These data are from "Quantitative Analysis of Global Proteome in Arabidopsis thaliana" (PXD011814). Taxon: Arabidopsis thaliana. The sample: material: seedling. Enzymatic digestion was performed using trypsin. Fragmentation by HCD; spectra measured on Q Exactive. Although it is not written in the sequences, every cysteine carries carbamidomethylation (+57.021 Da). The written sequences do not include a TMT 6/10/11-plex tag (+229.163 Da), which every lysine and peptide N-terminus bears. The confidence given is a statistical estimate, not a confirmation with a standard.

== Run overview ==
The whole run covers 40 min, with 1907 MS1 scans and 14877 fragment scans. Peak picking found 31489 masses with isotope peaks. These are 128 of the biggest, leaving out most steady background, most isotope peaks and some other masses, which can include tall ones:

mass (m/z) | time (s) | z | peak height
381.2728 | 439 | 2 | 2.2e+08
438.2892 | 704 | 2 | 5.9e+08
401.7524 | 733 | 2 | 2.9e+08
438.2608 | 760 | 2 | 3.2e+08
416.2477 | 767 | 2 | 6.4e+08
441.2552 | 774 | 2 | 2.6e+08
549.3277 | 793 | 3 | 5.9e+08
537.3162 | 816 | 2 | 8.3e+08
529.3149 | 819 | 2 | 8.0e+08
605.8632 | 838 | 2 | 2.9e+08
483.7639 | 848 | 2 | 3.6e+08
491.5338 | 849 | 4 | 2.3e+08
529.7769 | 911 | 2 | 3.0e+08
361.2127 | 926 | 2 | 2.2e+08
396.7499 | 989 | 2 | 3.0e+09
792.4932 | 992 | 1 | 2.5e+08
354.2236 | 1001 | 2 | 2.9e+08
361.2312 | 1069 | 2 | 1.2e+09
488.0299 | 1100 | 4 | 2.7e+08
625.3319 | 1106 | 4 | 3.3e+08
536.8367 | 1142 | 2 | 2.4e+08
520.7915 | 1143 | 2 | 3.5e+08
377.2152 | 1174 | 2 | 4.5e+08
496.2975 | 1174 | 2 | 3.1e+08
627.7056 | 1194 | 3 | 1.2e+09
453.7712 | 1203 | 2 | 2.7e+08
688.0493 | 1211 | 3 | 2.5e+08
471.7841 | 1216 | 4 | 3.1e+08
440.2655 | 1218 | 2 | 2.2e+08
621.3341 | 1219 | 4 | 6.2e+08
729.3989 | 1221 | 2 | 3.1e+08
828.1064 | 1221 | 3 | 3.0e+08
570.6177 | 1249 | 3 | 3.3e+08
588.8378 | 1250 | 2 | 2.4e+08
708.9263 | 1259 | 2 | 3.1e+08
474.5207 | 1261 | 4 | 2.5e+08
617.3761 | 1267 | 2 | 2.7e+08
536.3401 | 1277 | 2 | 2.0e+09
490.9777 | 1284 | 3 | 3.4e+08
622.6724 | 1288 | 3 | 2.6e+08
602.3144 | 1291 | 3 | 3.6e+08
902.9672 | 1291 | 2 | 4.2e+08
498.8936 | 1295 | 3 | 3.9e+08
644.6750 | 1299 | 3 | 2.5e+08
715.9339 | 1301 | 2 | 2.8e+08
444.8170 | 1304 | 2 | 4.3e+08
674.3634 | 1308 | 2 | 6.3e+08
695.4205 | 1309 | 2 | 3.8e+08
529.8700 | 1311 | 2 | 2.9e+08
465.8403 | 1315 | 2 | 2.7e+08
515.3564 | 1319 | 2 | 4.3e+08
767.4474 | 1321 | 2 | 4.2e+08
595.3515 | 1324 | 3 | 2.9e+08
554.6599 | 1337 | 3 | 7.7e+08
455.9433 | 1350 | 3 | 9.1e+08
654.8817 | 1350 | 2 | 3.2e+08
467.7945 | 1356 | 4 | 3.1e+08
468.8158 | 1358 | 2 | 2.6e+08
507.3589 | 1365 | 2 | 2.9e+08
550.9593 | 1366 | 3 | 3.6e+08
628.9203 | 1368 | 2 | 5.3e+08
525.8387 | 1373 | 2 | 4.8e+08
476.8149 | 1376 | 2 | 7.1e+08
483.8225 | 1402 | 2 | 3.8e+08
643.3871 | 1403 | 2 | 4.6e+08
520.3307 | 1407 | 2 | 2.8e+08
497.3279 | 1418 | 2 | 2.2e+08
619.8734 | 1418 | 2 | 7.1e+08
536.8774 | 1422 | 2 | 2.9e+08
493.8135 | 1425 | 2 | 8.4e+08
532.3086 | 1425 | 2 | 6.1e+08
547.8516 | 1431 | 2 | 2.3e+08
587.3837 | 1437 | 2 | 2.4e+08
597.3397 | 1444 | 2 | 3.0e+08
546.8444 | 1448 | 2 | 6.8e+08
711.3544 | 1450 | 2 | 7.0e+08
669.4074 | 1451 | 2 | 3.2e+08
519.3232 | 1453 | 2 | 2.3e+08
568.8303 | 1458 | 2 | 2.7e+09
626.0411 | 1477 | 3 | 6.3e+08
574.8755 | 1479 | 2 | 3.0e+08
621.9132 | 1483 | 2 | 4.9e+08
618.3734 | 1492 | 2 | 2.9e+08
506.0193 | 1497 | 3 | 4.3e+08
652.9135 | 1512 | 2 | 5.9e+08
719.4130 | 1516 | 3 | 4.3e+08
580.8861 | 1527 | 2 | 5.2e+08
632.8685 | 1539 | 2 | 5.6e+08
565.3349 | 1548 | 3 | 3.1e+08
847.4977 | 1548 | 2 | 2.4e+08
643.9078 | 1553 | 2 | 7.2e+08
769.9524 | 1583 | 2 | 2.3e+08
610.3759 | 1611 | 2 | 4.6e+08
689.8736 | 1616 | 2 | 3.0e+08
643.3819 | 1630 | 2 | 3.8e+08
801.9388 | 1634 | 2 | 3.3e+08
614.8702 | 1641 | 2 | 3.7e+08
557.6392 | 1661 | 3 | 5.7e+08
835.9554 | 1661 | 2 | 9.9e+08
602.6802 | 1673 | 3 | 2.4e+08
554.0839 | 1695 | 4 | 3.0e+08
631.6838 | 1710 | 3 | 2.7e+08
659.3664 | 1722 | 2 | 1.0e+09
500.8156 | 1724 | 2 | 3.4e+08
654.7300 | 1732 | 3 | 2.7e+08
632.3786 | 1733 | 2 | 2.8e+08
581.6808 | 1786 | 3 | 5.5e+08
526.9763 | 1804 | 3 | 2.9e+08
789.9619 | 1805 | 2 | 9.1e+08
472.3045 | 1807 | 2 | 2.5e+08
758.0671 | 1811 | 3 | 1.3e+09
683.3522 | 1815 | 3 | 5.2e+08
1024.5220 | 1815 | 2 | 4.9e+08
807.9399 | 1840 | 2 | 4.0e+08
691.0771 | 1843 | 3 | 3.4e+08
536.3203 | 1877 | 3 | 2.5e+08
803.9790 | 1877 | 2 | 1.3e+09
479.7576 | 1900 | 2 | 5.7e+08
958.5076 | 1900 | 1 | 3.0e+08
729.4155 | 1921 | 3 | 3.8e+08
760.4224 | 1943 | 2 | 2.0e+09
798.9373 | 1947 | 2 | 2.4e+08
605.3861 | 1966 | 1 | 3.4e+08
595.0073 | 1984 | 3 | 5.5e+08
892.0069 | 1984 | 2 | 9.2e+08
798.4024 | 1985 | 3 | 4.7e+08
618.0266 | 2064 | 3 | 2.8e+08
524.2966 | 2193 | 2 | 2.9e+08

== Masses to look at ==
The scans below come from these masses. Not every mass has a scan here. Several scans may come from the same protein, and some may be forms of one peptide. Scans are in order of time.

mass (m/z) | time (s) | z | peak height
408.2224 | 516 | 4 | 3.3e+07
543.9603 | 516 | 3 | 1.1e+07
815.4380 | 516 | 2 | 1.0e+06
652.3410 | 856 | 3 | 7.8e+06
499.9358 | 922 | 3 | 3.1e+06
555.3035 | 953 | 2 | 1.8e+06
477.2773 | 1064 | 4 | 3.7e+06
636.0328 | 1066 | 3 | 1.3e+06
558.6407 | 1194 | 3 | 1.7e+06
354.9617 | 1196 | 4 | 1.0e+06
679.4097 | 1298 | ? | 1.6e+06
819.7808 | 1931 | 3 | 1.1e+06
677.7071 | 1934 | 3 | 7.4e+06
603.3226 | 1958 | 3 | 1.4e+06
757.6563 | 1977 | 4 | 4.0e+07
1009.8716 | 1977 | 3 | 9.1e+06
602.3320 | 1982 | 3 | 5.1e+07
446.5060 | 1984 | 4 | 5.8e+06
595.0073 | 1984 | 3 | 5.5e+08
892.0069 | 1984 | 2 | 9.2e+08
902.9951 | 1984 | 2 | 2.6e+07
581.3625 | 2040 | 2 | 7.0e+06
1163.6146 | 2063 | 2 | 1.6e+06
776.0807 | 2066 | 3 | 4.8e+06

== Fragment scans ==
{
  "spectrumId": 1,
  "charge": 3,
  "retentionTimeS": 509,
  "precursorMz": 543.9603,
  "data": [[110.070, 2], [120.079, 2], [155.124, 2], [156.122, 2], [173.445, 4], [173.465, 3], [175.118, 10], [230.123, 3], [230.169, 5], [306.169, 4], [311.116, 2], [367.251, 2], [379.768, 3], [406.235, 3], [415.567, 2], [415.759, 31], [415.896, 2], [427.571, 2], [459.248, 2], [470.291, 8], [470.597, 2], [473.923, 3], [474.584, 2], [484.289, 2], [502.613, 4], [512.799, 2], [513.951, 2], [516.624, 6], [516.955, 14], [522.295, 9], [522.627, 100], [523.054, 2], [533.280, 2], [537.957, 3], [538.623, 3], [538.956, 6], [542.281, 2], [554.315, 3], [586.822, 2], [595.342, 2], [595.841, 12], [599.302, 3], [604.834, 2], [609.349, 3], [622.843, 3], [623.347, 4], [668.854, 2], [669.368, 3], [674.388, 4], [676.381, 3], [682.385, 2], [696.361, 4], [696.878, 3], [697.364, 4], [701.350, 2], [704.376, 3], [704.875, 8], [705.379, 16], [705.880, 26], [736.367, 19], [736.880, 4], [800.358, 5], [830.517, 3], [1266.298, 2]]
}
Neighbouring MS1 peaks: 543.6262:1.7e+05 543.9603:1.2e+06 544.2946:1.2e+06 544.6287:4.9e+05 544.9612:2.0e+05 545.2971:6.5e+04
Ions assigned: 175.12 is y1 | 459.25 is y3 | 230.12 is y3^2 | 800.36 is y6 | 830.52 is b3 | 415.76 is b3^2 | 484.29 is b4^2 | 512.80 is b5^2 | 542.28 is y4-CH4SO | 599.30 is y5-CH4SO | 736.37 is y6-CH4SO | 522.63 is prec-CH4SO^3 | 537.96 is prec-H2O^3 | 110.07 is Imm-H | 120.08 is Imm-F | 230.17 is tag ion
What it could be:
#1 QKN(deam)HGM(ox)HFR (probable)
#2 Q(deam)KNHGM(ox)HFR (unlikely)
The peaks do not settle the modification site.
From: Ribulose bisphosphate carboxylase large chain (rbcL, O03042)

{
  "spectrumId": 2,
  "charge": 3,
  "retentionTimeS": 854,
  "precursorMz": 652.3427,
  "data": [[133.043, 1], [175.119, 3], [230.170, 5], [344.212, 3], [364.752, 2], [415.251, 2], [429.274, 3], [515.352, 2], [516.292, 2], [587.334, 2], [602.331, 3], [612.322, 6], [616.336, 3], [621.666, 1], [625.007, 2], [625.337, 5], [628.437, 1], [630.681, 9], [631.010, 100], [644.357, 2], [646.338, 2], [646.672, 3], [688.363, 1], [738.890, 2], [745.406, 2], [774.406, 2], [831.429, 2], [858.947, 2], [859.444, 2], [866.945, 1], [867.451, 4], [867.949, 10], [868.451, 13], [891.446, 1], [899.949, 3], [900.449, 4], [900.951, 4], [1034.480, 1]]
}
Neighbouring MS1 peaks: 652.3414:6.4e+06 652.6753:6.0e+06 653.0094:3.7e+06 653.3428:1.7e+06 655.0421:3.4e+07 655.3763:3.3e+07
Ions assigned: 175.12 is y1 | 344.21 is b1 | 415.25 is b2 | 516.29 is b3 | 587.33 is b4 | 644.36 is b5 | 745.41 is b6 | 1034.48 is b8 | 515.35 is y2-NH3 | 628.44 is y3-NH3 | 631.01 is prec-CH4SO^3 | 646.34 is prec-H2O^3 | 646.67 is prec-NH3^3 | 133.04 is Imm-C(cam) | 230.17 is tag ion
What it could be:
#1 NATAGTCEEM(ox)IKR (possible)
#2 NATAGTCEEM(ox)LKR (possible)
The I/L forms fit the peaks equally well.
From: Ribulose bisphosphate carboxylase large chain (rbcL, O03042) (or a close relative)

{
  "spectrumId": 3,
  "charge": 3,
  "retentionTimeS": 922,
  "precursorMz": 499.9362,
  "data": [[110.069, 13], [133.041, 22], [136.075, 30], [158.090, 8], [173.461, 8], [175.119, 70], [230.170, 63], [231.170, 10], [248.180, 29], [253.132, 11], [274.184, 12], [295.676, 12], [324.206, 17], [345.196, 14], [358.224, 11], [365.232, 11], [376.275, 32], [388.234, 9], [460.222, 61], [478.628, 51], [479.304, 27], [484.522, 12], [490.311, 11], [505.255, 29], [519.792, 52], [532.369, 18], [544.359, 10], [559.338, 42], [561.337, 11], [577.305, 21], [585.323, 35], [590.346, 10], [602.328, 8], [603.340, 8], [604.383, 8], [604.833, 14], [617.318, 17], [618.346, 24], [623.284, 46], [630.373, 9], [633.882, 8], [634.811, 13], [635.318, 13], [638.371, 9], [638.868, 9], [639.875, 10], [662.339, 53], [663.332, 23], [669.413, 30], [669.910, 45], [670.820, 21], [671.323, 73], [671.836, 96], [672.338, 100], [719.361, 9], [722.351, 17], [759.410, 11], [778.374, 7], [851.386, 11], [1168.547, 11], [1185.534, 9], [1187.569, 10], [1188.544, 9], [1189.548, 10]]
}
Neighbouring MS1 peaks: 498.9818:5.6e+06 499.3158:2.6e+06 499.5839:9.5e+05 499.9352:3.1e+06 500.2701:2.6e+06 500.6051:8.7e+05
Ions assigned: 175.12 is y1 | 324.21 is y3^2 | 519.79 is y6^2 | 577.31 is y7^2 | 345.20 is b1 | 460.22 is b2 | 623.28 is b3 | 722.35 is b4 | 851.39 is b5 | 604.83 is b6^2 | 662.34 is b7^2 | 158.09 is y1-NH3 | 630.37 is y3-NH3 | 759.41 is y4-NH3 | 136.08 is Imm-Y | 230.17 is tag ion
What it could be:
#1 DDYVEKDR (confident)
From: Ribulose bisphosphate carboxylase large chain (rbcL, O03042)

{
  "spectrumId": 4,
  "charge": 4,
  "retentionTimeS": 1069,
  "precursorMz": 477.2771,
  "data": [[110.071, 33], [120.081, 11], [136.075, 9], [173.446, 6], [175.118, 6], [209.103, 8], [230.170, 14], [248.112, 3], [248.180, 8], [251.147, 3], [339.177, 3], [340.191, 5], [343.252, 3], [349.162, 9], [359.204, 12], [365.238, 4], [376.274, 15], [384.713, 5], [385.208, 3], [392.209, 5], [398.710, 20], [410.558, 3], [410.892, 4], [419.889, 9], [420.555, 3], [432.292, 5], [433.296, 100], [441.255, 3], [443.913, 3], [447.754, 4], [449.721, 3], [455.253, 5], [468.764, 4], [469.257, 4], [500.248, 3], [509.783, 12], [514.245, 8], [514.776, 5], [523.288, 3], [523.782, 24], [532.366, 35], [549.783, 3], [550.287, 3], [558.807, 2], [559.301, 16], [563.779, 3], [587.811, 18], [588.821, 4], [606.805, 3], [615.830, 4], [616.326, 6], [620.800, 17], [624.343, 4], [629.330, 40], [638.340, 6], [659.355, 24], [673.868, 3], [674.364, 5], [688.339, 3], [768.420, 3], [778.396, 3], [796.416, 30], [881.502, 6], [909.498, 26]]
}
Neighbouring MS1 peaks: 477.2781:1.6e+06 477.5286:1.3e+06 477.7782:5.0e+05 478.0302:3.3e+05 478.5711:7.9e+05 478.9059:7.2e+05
Ions assigned: 376.27 is y1 | 433.30 is y2 | 532.37 is y3 | 343.25 is b1 | 659.36 is b5 | 796.42 is b6 | 398.71 is b6^2 | 909.50 is b7 | 455.25 is b7^2 | 523.78 is b8^2 | 559.30 is b9^2 | 587.81 is b10^2 | 392.21 is b10^3 | 638.34 is b11^2 | 514.78 is b8-H2O^2 | 629.33 is b11-H2O^2 | 768.42 is a6 | 881.50 is a7 | 209.10 is internal-HA | 110.07 is Imm-H | 230.17 is tag ion
What it could be:
#1 LSGGDHIHAGTVVGK (confident)
From: Ribulose bisphosphate carboxylase large chain (rbcL, O03042)

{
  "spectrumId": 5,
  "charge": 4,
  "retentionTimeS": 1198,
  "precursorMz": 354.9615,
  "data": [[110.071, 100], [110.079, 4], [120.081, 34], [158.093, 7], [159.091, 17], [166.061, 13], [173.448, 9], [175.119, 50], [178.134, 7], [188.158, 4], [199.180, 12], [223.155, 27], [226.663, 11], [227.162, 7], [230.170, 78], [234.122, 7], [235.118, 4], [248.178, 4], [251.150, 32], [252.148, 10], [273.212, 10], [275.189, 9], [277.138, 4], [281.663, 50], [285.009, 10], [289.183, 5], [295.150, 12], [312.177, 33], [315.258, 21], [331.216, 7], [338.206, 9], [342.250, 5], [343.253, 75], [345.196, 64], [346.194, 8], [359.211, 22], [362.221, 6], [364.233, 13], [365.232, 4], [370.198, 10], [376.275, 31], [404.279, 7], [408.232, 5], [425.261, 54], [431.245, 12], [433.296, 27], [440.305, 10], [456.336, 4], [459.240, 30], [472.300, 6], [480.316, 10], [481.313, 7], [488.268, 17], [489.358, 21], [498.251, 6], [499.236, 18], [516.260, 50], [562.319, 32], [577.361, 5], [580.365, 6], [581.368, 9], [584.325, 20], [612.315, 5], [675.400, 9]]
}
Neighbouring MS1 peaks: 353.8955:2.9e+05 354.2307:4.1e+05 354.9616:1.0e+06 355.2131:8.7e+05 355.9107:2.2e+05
Ions assigned: 175.12 is y1 | 312.18 is y2 | 425.26 is y3 | 562.32 is y4 | 281.66 is y4^2 | 675.40 is y5 | 338.21 is y5^2 | 345.20 is b1 | 459.24 is b2 | 516.26 is b3 | 158.09 is y1-NH3 | 295.15 is y2-NH3 | 408.23 is y3-NH3 | 498.25 is b3-H2O | 499.24 is b3-NH3 | 612.32 is b4-NH3 | 431.25 is a2 | 488.27 is a3 | 223.16 is internal-LH-CO | 251.15 is internal-LH | 364.23 is internal-LLH | 110.07 is Imm-H | 230.17 is tag ion
What it could be:
#1 DNGLLLHIHR (confident)
From: Ribulose bisphosphate carboxylase large chain (rbcL, O03042)

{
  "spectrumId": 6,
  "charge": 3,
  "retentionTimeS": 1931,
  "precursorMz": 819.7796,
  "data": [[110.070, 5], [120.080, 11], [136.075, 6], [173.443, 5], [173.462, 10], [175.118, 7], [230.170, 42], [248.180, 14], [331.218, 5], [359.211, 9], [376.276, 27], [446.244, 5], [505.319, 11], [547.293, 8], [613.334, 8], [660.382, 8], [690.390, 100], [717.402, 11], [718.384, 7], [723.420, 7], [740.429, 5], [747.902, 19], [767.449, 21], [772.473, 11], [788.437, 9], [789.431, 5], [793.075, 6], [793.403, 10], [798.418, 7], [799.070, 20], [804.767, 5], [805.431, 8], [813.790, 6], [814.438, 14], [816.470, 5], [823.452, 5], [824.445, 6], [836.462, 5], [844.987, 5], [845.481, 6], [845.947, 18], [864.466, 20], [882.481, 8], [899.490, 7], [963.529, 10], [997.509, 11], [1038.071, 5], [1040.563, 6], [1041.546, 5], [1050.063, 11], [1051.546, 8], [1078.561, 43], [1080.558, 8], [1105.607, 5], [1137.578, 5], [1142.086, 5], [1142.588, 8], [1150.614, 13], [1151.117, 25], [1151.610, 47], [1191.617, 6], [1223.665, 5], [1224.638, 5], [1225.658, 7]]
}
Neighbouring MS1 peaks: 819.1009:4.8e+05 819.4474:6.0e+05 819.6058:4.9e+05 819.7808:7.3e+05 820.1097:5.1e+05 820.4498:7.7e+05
Ions assigned: 376.28 is y1 | 505.32 is y2 | 767.45 is y4 | 882.48 is y5 | 997.51 is y6 | 690.39 is y9^2 | 747.90 is y10^2 | 899.49 is y13^2 | 1050.06 is y16^2 | 359.21 is b1 | 446.24 is b2 | 547.29 is b3 | 660.38 is b4 | 717.40 is b5 | 864.47 is b6 | 963.53 is b7 | 1078.56 is b8 | 788.44 is b12^2 | 845.95 is b13^2 | 1041.55 is b16^2 | 331.22 is a1 | 813.79 is prec-H2O^3 | 120.08 is Imm-F | 136.08 is Imm-Y | 230.17 is tag ion
What it could be:
#1 ESTLGFVDLLRDDYVEK (confident)
From: Ribulose bisphosphate carboxylase large chain (rbcL, O03042)

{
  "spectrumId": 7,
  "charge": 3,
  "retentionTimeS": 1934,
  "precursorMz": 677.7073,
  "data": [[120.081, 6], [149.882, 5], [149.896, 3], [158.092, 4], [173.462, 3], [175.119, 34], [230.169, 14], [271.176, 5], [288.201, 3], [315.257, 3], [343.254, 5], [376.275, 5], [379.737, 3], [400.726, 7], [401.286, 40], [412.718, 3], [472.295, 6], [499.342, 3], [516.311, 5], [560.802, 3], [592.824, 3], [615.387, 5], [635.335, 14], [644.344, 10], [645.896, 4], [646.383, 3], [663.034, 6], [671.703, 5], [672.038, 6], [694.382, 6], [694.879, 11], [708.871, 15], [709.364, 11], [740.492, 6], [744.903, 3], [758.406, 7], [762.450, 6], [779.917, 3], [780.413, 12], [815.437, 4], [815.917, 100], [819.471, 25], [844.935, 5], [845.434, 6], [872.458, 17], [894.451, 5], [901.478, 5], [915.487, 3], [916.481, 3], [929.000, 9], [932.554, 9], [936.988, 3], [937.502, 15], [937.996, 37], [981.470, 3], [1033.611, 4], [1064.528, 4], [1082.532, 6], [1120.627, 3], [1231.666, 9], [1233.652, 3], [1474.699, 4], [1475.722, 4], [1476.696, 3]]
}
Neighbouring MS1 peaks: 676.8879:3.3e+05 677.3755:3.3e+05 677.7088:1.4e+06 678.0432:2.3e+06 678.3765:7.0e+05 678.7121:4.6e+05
Ions assigned: 175.12 is y1 | 288.20 is y2 | 401.29 is y3 | 516.31 is y4 | 615.39 is y5 | 762.45 is y6 | 819.47 is y7 | 932.55 is y8 | 1033.61 is y9 | 1120.63 is y10 | 1231.67 is y11 | 694.38 is y12^2 | 780.41 is y14^2 | 844.94 is y15^2 | 343.25 is b1 | 472.30 is b2 | 644.34 is b4 | 400.73 is b5^2 | 635.34 is b10^2 | 708.87 is b11^2 | 758.41 is b12^2 | 815.92 is b13^2 | 872.46 is b14^2 | 929.00 is b15^2 | 158.09 is y1-NH3 | 271.18 is y2-NH3 | 894.45 is b6-NH3 | 1082.53 is b8-NH3 | 315.26 is a1 | 671.70 is prec-H2O^3 | 120.08 is Imm-F | 230.17 is tag ion | 672.04 is prec-H2O^3 13C | 845.43 is y15^2 13C
What it could be:
#1 LEGDRE(-h2o)STLGFVDLLR (probable)
From: Ribulose bisphosphate carboxylase large chain (rbcL, O03042)

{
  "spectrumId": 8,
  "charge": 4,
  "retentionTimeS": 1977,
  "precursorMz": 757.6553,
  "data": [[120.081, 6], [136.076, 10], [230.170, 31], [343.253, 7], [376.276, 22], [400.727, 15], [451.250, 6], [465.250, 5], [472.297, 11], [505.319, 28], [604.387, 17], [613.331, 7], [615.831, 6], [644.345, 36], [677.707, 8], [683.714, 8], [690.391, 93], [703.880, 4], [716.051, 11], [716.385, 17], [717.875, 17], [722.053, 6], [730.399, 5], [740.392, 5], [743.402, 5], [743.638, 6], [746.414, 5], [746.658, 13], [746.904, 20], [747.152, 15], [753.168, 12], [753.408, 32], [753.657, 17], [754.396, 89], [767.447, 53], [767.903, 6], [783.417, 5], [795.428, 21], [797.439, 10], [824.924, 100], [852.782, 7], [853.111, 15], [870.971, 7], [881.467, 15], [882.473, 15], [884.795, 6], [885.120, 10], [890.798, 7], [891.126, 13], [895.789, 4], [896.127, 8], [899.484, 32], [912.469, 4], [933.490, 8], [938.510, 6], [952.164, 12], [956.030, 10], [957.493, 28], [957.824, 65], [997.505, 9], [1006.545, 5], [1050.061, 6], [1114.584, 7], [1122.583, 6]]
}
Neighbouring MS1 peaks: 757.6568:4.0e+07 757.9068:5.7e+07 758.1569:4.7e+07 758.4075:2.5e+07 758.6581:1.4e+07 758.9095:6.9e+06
Against scan 6, this peptide measures about 570.28 Da heavier. Recurring here: that scan's y1, y2, y4, y5, y6, y9^2, y13^2 and y16^2.
Ions assigned: 376.28 is y1 | 505.32 is y2 | 604.39 is y3 | 767.45 is y4 | 882.47 is y5 | 997.51 is y6 | 690.39 is y9^2 | 797.44 is y11^2 | 870.97 is y12^2 | 899.48 is y13^2 | 956.03 is y14^2 | 1006.55 is y15^2 | 1050.06 is y16^2 | 1114.58 is y17^2 | 743.40 is y17^3 | 795.43 is y18^3 | 852.78 is y20^3 | 895.79 is y21^3 | 343.25 is b1 | 472.30 is b2 | 644.35 is b4 | 400.73 is b5^2 | 465.25 is b6^2 | 615.83 is b9^2 | 717.88 is b11^2 | 824.92 is b13^2 | 881.47 is b14^2 | 677.71 is b16^3 | 716.05 is b17^3 | 754.40 is b18^3 | 783.42 is b5-NH3 | 912.47 is b6-NH3 | 1122.58 is b18-NH3^2 | 753.41 is prec-NH3^4 | 120.08 is Imm-F | 136.08 is Imm-Y | 230.17 is tag ion | 716.39 is b17^3 13C | 753.66 is prec-NH3^4 13C | 853.11 is y20^3 13C | 896.13 is y21^3 13C
What it could be:
#1 LEGDRESTLGFVDLLRDDYVEK (confident)
From: Ribulose bisphosphate carboxylase large chain (rbcL, O03042)

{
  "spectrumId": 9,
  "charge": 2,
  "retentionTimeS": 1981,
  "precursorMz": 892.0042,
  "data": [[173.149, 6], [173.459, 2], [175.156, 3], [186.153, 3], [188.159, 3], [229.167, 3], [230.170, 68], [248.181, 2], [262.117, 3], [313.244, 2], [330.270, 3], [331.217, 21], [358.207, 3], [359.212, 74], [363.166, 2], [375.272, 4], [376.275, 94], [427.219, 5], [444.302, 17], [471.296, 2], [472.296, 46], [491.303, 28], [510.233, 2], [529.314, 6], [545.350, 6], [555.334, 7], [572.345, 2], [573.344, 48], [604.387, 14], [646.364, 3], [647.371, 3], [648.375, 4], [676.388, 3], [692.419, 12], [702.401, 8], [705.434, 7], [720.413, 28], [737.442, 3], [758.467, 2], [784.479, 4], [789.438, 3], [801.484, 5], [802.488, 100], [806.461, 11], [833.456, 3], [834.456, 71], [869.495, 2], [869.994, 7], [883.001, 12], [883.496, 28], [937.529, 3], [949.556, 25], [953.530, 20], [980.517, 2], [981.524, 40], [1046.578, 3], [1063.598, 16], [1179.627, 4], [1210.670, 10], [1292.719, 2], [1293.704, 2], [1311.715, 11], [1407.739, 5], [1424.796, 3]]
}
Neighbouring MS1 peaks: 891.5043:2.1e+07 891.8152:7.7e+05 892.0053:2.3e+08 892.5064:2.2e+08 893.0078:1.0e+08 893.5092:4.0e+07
Ions assigned: 376.28 is y1 | 491.30 is y2 | 604.39 is y3 | 705.43 is y4 | 802.49 is y5 | 949.56 is y6 | 1063.60 is y7 | 1210.67 is y8 | 1311.72 is y9 | 1424.80 is y10 | 359.21 is b1 | 472.30 is b2 | 573.34 is b3 | 720.41 is b4 | 834.46 is b5 | 981.52 is b6 | 1179.63 is b8 | 1292.72 is b9 | 1407.74 is b10 | 784.48 is y5-H2O | 1046.58 is y7-NH3 | 1293.70 is y9-H2O | 555.33 is b3-H2O | 702.40 is b4-H2O | 331.22 is a1 | 444.30 is a2 | 545.35 is a3 | 692.42 is a4 | 806.46 is a5 | 953.53 is a6 | 883.00 is prec-H2O^2 | 883.50 is prec-NH3^2 | 262.12 is internal-FN | 363.17 is internal-TFN | 427.22 is internal-PTID | 510.23 is internal-TFNF | 230.17 is tag ion
What it could be:
#1 EITFNFPTIDK (confident)
From: Ribulose bisphosphate carboxylase large chain (rbcL, O03042)

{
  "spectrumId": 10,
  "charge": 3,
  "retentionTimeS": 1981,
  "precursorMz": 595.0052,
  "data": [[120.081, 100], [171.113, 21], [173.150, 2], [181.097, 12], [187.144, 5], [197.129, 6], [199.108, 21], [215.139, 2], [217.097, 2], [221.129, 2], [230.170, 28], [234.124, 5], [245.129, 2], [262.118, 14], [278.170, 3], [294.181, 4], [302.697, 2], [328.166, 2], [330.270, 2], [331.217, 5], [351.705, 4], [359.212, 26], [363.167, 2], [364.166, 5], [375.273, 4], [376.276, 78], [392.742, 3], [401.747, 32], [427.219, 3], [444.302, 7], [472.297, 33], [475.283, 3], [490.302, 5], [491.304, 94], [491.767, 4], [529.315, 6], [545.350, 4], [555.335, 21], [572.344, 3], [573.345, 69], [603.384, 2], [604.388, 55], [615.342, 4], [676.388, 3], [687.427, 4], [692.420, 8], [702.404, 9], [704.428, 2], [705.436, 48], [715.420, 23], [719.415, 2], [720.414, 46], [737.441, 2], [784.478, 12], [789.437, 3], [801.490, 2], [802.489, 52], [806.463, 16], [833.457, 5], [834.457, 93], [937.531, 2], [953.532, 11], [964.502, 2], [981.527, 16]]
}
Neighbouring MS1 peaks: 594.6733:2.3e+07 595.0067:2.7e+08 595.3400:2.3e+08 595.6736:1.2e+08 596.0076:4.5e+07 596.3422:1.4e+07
Same neutral mass as scan 9, in a different charge state and at about the same time. Shared peaks include scan 9's b4, b5, b6, y1, y2, y3, y4 and y5.
Ions assigned: 376.28 is y1 | 491.30 is y2 | 604.39 is y3 | 302.70 is y3^2 | 705.44 is y4 | 802.49 is y5 | 401.75 is y5^2 | 475.28 is y6^2 | 359.21 is b1 | 472.30 is b2 | 573.35 is b3 | 720.41 is b4 | 834.46 is b5 | 981.53 is b6 | 294.18 is y3-NH3^2 | 687.43 is y4-H2O | 784.48 is y5-H2O | 392.74 is y5-H2O^2 | 555.34 is b3-H2O | 702.40 is b4-H2O | 964.50 is b6-NH3 | 331.22 is a1 | 444.30 is a2 | 545.35 is a3 | 692.42 is a4 | 806.46 is a5 | 953.53 is a6 | 171.11 is internal-PT-CO | 181.10 is internal-PT-H2O | 187.14 is internal-IT-CO | 197.13 is internal-IT-H2O | 199.11 is internal-PT | 215.14 is internal-IT | 234.12 is internal-FN-CO | 245.13 is internal-FP | 262.12 is internal-FN | 363.17 is internal-TFN | 427.22 is internal-PTID | 120.08 is Imm-F | 230.17 is tag ion
What it could be:
#1 EITFNFPTIDK (confident)
From: Ribulose bisphosphate carboxylase large chain (rbcL, O03042)

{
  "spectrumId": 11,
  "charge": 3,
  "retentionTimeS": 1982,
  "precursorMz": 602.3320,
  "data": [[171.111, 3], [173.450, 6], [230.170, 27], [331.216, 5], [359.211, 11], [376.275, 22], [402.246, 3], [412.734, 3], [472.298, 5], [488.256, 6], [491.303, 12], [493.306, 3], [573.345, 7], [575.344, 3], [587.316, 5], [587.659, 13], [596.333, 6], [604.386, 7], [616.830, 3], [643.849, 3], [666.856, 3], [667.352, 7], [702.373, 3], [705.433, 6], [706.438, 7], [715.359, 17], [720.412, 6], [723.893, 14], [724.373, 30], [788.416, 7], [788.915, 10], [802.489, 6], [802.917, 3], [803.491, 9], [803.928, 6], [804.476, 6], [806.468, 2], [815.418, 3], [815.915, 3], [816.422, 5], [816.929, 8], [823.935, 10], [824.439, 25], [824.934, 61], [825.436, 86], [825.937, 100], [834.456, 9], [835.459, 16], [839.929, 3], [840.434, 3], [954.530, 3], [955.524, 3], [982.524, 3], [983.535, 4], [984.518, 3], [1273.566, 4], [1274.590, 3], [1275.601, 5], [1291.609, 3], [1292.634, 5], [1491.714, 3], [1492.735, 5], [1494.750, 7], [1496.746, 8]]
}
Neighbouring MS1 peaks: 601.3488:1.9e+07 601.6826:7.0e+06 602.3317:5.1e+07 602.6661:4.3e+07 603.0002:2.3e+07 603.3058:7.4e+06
Ions assigned: none
What it could be: unassigned

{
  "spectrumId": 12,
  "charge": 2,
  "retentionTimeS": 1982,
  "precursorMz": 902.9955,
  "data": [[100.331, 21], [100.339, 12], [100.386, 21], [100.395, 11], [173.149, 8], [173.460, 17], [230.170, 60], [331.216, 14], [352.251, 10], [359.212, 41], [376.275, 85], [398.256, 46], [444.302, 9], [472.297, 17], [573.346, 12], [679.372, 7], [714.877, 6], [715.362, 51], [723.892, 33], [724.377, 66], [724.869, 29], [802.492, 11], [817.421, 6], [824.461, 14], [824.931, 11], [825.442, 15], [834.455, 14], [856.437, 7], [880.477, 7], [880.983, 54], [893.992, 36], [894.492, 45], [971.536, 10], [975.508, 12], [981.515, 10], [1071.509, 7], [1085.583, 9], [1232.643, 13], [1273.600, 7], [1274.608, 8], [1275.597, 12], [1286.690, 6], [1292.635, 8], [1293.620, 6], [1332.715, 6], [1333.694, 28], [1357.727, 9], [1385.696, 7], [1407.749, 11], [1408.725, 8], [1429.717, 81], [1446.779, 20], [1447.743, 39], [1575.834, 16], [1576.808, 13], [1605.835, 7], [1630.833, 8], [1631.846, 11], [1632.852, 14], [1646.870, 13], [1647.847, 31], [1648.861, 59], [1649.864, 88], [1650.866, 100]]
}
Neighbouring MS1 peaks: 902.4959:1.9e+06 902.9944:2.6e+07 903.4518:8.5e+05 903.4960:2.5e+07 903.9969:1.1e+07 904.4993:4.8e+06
Against scan 9, the neutral mass is about 21.98 Da heavier. The peaks in common include that scan's b1, b2, b3, b5, b6 and y1. Moved by the same mass: scan 9's b10 to 1429.72, y5 to 824.46, y6 to 971.54, y7 to 1085.58, y8 to 1232.64.
Ions assigned: 376.28 is y1 | 824.46 is y5 | 971.54 is y6 | 1085.58 is y7 | 1232.64 is y8 | 1333.69 is y9 | 1446.78 is y10 | 723.89 is y10^2 | 359.21 is b1 | 472.30 is b2 | 573.35 is b3 | 834.46 is b5 | 981.52 is b6 | 1429.72 is b10 | 817.42 is b5-NH3 | 331.22 is a1 | 444.30 is a2 | 893.99 is prec-H2O^2 | 894.49 is prec-NH3^2 | 230.17 is tag ion
What it could be:
#1 EITFNFPTIDK + a sodium ion in place of a proton (+21.982 Da) (site open) (probable)
From: Ribulose bisphosphate carboxylase large chain (rbcL, O03042)

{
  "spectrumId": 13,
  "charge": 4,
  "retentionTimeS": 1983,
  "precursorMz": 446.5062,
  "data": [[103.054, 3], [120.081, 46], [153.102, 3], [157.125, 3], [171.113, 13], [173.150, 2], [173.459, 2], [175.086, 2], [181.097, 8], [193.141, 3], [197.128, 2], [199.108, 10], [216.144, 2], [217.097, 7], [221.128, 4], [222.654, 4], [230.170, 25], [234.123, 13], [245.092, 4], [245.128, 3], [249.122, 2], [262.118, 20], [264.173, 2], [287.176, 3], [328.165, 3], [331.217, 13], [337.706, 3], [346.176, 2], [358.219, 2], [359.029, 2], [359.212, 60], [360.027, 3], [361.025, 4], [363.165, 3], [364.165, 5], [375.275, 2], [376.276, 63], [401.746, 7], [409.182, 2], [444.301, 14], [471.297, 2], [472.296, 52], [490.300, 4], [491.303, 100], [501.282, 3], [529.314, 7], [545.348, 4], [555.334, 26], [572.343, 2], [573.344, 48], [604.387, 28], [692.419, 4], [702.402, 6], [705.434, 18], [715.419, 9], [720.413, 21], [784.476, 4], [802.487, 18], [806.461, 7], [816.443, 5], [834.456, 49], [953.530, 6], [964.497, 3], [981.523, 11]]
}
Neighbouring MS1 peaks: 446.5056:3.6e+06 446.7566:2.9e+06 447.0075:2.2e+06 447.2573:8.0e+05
The same neutral mass as scan 9, in a different charge state and at about the same time. Recurring here: that scan's b4, b5, b6, y1, y2, y3, y4 and y5.
Ions assigned: 376.28 is y1 | 491.30 is y2 | 604.39 is y3 | 705.43 is y4 | 802.49 is y5 | 401.75 is y5^2 | 359.21 is b1 | 472.30 is b2 | 573.34 is b3 | 720.41 is b4 | 834.46 is b5 | 981.52 is b6 | 784.48 is y5-H2O | 555.33 is b3-H2O | 702.40 is b4-H2O | 816.44 is b5-H2O | 964.50 is b6-NH3 | 331.22 is a1 | 444.30 is a2 | 545.35 is a3 | 692.42 is a4 | 806.46 is a5 | 953.53 is a6 | 171.11 is internal-PT-CO | 181.10 is internal-PT-H2O | 199.11 is internal-PT | 221.13 is internal-TF-CO | 234.12 is internal-FN-CO | 245.13 is internal-FP | 249.12 is internal-TF | 262.12 is internal-FN | 328.17 is internal-FPT-H2O | 346.18 is internal-FPT | 363.17 is internal-TFN | 120.08 is Imm-F | 230.17 is tag ion
What it could be:
#1 EITFNFPTIDK (confident)
From: Ribulose bisphosphate carboxylase large chain (rbcL, O03042)

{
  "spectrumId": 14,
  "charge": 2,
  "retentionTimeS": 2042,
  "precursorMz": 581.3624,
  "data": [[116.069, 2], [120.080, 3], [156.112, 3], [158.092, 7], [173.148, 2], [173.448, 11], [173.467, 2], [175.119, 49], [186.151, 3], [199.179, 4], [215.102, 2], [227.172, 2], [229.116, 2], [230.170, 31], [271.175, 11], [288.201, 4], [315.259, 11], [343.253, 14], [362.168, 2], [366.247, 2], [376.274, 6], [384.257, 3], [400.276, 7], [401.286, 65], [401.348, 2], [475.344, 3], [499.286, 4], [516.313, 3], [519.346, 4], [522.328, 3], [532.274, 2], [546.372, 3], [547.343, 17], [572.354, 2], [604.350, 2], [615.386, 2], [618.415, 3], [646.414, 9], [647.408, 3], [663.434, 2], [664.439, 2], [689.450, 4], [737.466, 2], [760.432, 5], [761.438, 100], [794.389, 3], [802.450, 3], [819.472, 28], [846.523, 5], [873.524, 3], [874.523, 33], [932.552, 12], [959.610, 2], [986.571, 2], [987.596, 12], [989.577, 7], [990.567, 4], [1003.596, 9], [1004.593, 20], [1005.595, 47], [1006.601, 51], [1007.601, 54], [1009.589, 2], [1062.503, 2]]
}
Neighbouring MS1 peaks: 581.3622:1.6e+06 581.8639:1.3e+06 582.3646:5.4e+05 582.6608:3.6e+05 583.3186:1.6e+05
Relative to scan 7, the neutral mass is about 869.39 Da lighter. Recurring here: scan 7's b1, y1, y2, y3, y4, y5 and y7.
Ions assigned: 175.12 is y1 | 288.20 is y2 | 401.29 is y3 | 516.31 is y4 | 615.39 is y5 | 819.47 is y7 | 343.25 is b1 | 400.28 is b2 | 547.34 is b3 | 646.41 is b4 | 761.44 is b5 | 874.52 is b6 | 158.09 is y1-NH3 | 271.18 is y2-NH3 | 384.26 is y3-NH3 | 499.29 is y4-NH3 | 802.45 is y7-NH3 | 315.26 is a1 | 519.35 is a3 | 618.42 is a4 | 846.52 is a6 | 572.35 is prec-H2O^2 | 215.10 is internal-VD | 229.12 is internal-DL | 362.17 is internal-FVD | 120.08 is Imm-F | 230.17 is tag ion
What it could be:
#1 LGFVDLLR (confident)
From: Ribulose bisphosphate carboxylase large chain (rbcL, O03042)

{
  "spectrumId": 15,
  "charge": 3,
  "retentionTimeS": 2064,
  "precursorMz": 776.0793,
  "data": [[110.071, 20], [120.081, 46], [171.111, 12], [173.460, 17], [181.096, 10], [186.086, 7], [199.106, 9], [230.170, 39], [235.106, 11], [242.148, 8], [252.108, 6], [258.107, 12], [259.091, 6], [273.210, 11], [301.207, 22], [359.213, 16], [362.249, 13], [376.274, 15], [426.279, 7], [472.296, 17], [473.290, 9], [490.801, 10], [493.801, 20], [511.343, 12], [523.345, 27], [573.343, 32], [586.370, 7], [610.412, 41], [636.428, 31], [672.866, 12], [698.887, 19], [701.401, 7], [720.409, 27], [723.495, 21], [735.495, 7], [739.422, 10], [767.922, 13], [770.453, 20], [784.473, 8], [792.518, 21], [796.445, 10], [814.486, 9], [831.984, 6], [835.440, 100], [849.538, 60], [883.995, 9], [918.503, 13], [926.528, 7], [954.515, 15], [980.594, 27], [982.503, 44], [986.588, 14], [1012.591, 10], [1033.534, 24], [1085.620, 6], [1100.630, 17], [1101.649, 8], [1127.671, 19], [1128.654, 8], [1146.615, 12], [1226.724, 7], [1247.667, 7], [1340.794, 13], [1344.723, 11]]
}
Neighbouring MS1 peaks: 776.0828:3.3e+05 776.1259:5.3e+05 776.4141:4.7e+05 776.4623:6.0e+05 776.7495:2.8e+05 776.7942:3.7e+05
Relative to scan 13, this peptide measures about 543.22 Da heavier. Recurring here: scan 13's b1, b2, b3 and b4.
Ions assigned: 918.50 is y6 | 1033.53 is y7 | 1146.62 is y8 | 1247.67 is y9 | 1344.72 is y10 | 672.87 is y10^2 | 359.21 is b1 | 472.30 is b2 | 573.34 is b3 | 720.41 is b4 | 835.44 is b5 | 982.50 is b6 | 258.11 is y2-H2O | 259.09 is y2-NH3 | 954.52 is a6 | 701.40 is internal-DKLD | 784.47 is internal-PTIDK | 120.08 is Imm-F | 230.17 is tag ion
What it could be:
#1 EITFN(deam)FPTIDKLDGQE (confident)
From: Ribulose bisphosphate carboxylase large chain (rbcL, O03042)

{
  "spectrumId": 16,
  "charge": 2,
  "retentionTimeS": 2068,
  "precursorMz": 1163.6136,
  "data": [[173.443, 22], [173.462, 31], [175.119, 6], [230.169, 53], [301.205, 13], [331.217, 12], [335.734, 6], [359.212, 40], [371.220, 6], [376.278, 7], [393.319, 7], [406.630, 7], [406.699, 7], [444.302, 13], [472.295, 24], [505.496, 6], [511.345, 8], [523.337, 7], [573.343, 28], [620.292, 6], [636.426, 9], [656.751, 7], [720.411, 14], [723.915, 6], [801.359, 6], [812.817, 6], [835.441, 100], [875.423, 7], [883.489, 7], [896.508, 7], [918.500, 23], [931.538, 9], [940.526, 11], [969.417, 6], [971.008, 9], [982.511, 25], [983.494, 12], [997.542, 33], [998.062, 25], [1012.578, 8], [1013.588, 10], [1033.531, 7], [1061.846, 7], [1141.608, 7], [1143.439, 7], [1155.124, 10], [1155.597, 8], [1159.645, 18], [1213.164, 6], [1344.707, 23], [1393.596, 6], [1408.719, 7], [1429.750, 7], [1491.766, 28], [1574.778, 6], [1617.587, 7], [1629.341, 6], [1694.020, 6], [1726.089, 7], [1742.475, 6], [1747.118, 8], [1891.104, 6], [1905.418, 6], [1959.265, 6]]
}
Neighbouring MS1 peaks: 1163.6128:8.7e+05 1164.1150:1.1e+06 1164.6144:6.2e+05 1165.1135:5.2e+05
The same neutral mass as scan 15, at another charge and at about the same time. Recurring here: scan 15's b2, b3, b4, b5, b6, y6, y7 and y10.
Ions assigned: 918.50 is y6 | 1033.53 is y7 | 1344.71 is y10 | 1491.77 is y11 | 359.21 is b1 | 472.30 is b2 | 573.34 is b3 | 720.41 is b4 | 835.44 is b5 | 982.51 is b6 | 1408.72 is b10 | 883.49 is b11^2 | 997.54 is b13^2 | 331.22 is a1 | 444.30 is a2 | 230.17 is tag ion
What it could be:
#1 EITFN(deam)FPTIDKLDGQE (confident)
From: Ribulose bisphosphate carboxylase large chain (rbcL, O03042)

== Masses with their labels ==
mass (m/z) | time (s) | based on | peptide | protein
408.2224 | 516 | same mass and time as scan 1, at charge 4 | QKN(deam)HGM(ox)HFR (site uncertain) | rbcL
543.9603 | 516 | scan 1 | QKN(deam)HGM(ox)HFR (site uncertain) | rbcL
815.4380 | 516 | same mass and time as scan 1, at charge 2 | QKN(deam)HGM(ox)HFR (site uncertain) | rbcL
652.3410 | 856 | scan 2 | NATAGTCEEM(ox)IKR (I or L uncertain) | rbcL (or a close relative)
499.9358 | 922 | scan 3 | DDYVEKDR | rbcL
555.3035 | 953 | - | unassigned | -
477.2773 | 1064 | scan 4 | LSGGDHIHAGTVVGK | rbcL
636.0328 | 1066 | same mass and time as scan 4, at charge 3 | LSGGDHIHAGTVVGK | rbcL
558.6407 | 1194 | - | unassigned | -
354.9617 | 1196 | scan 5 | DNGLLLHIHR | rbcL
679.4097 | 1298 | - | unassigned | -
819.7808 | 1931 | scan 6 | ESTLGFVDLLRDDYVEK | rbcL
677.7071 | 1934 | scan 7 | LEGDRE(-h2o)STLGFVDLLR | rbcL
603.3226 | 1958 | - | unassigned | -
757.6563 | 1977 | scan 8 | LEGDRESTLGFVDLLRDDYVEK | rbcL
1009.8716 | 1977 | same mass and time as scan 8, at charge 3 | LEGDRESTLGFVDLLRDDYVEK | rbcL
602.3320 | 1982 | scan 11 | unassigned | -
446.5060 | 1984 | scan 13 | EITFNFPTIDK | rbcL
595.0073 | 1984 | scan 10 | EITFNFPTIDK | rbcL
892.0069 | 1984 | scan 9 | EITFNFPTIDK | rbcL
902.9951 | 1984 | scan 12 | EITFNFPTIDK plus a sodium ion in place of a proton (+21.982 Da), site not determined | rbcL
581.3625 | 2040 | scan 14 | LGFVDLLR | rbcL
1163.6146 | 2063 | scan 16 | EITFN(deam)FPTIDKLDGQE | rbcL
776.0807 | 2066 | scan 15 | EITFN(deam)FPTIDKLDGQE | rbcL

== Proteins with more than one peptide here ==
- Scans 1, 2, 3, 4, 5, 6, 7, 8, 9, 10, 12, 13, 14, 15 and 16: 11 peptides of Ribulose bisphosphate carboxylase large chain (rbcL, O03042). These scans cover residues 241-253, 286-295, 304-312, 320-358 and 464-479 of its 479 residues. 1 of the peptides could also come from a close relative.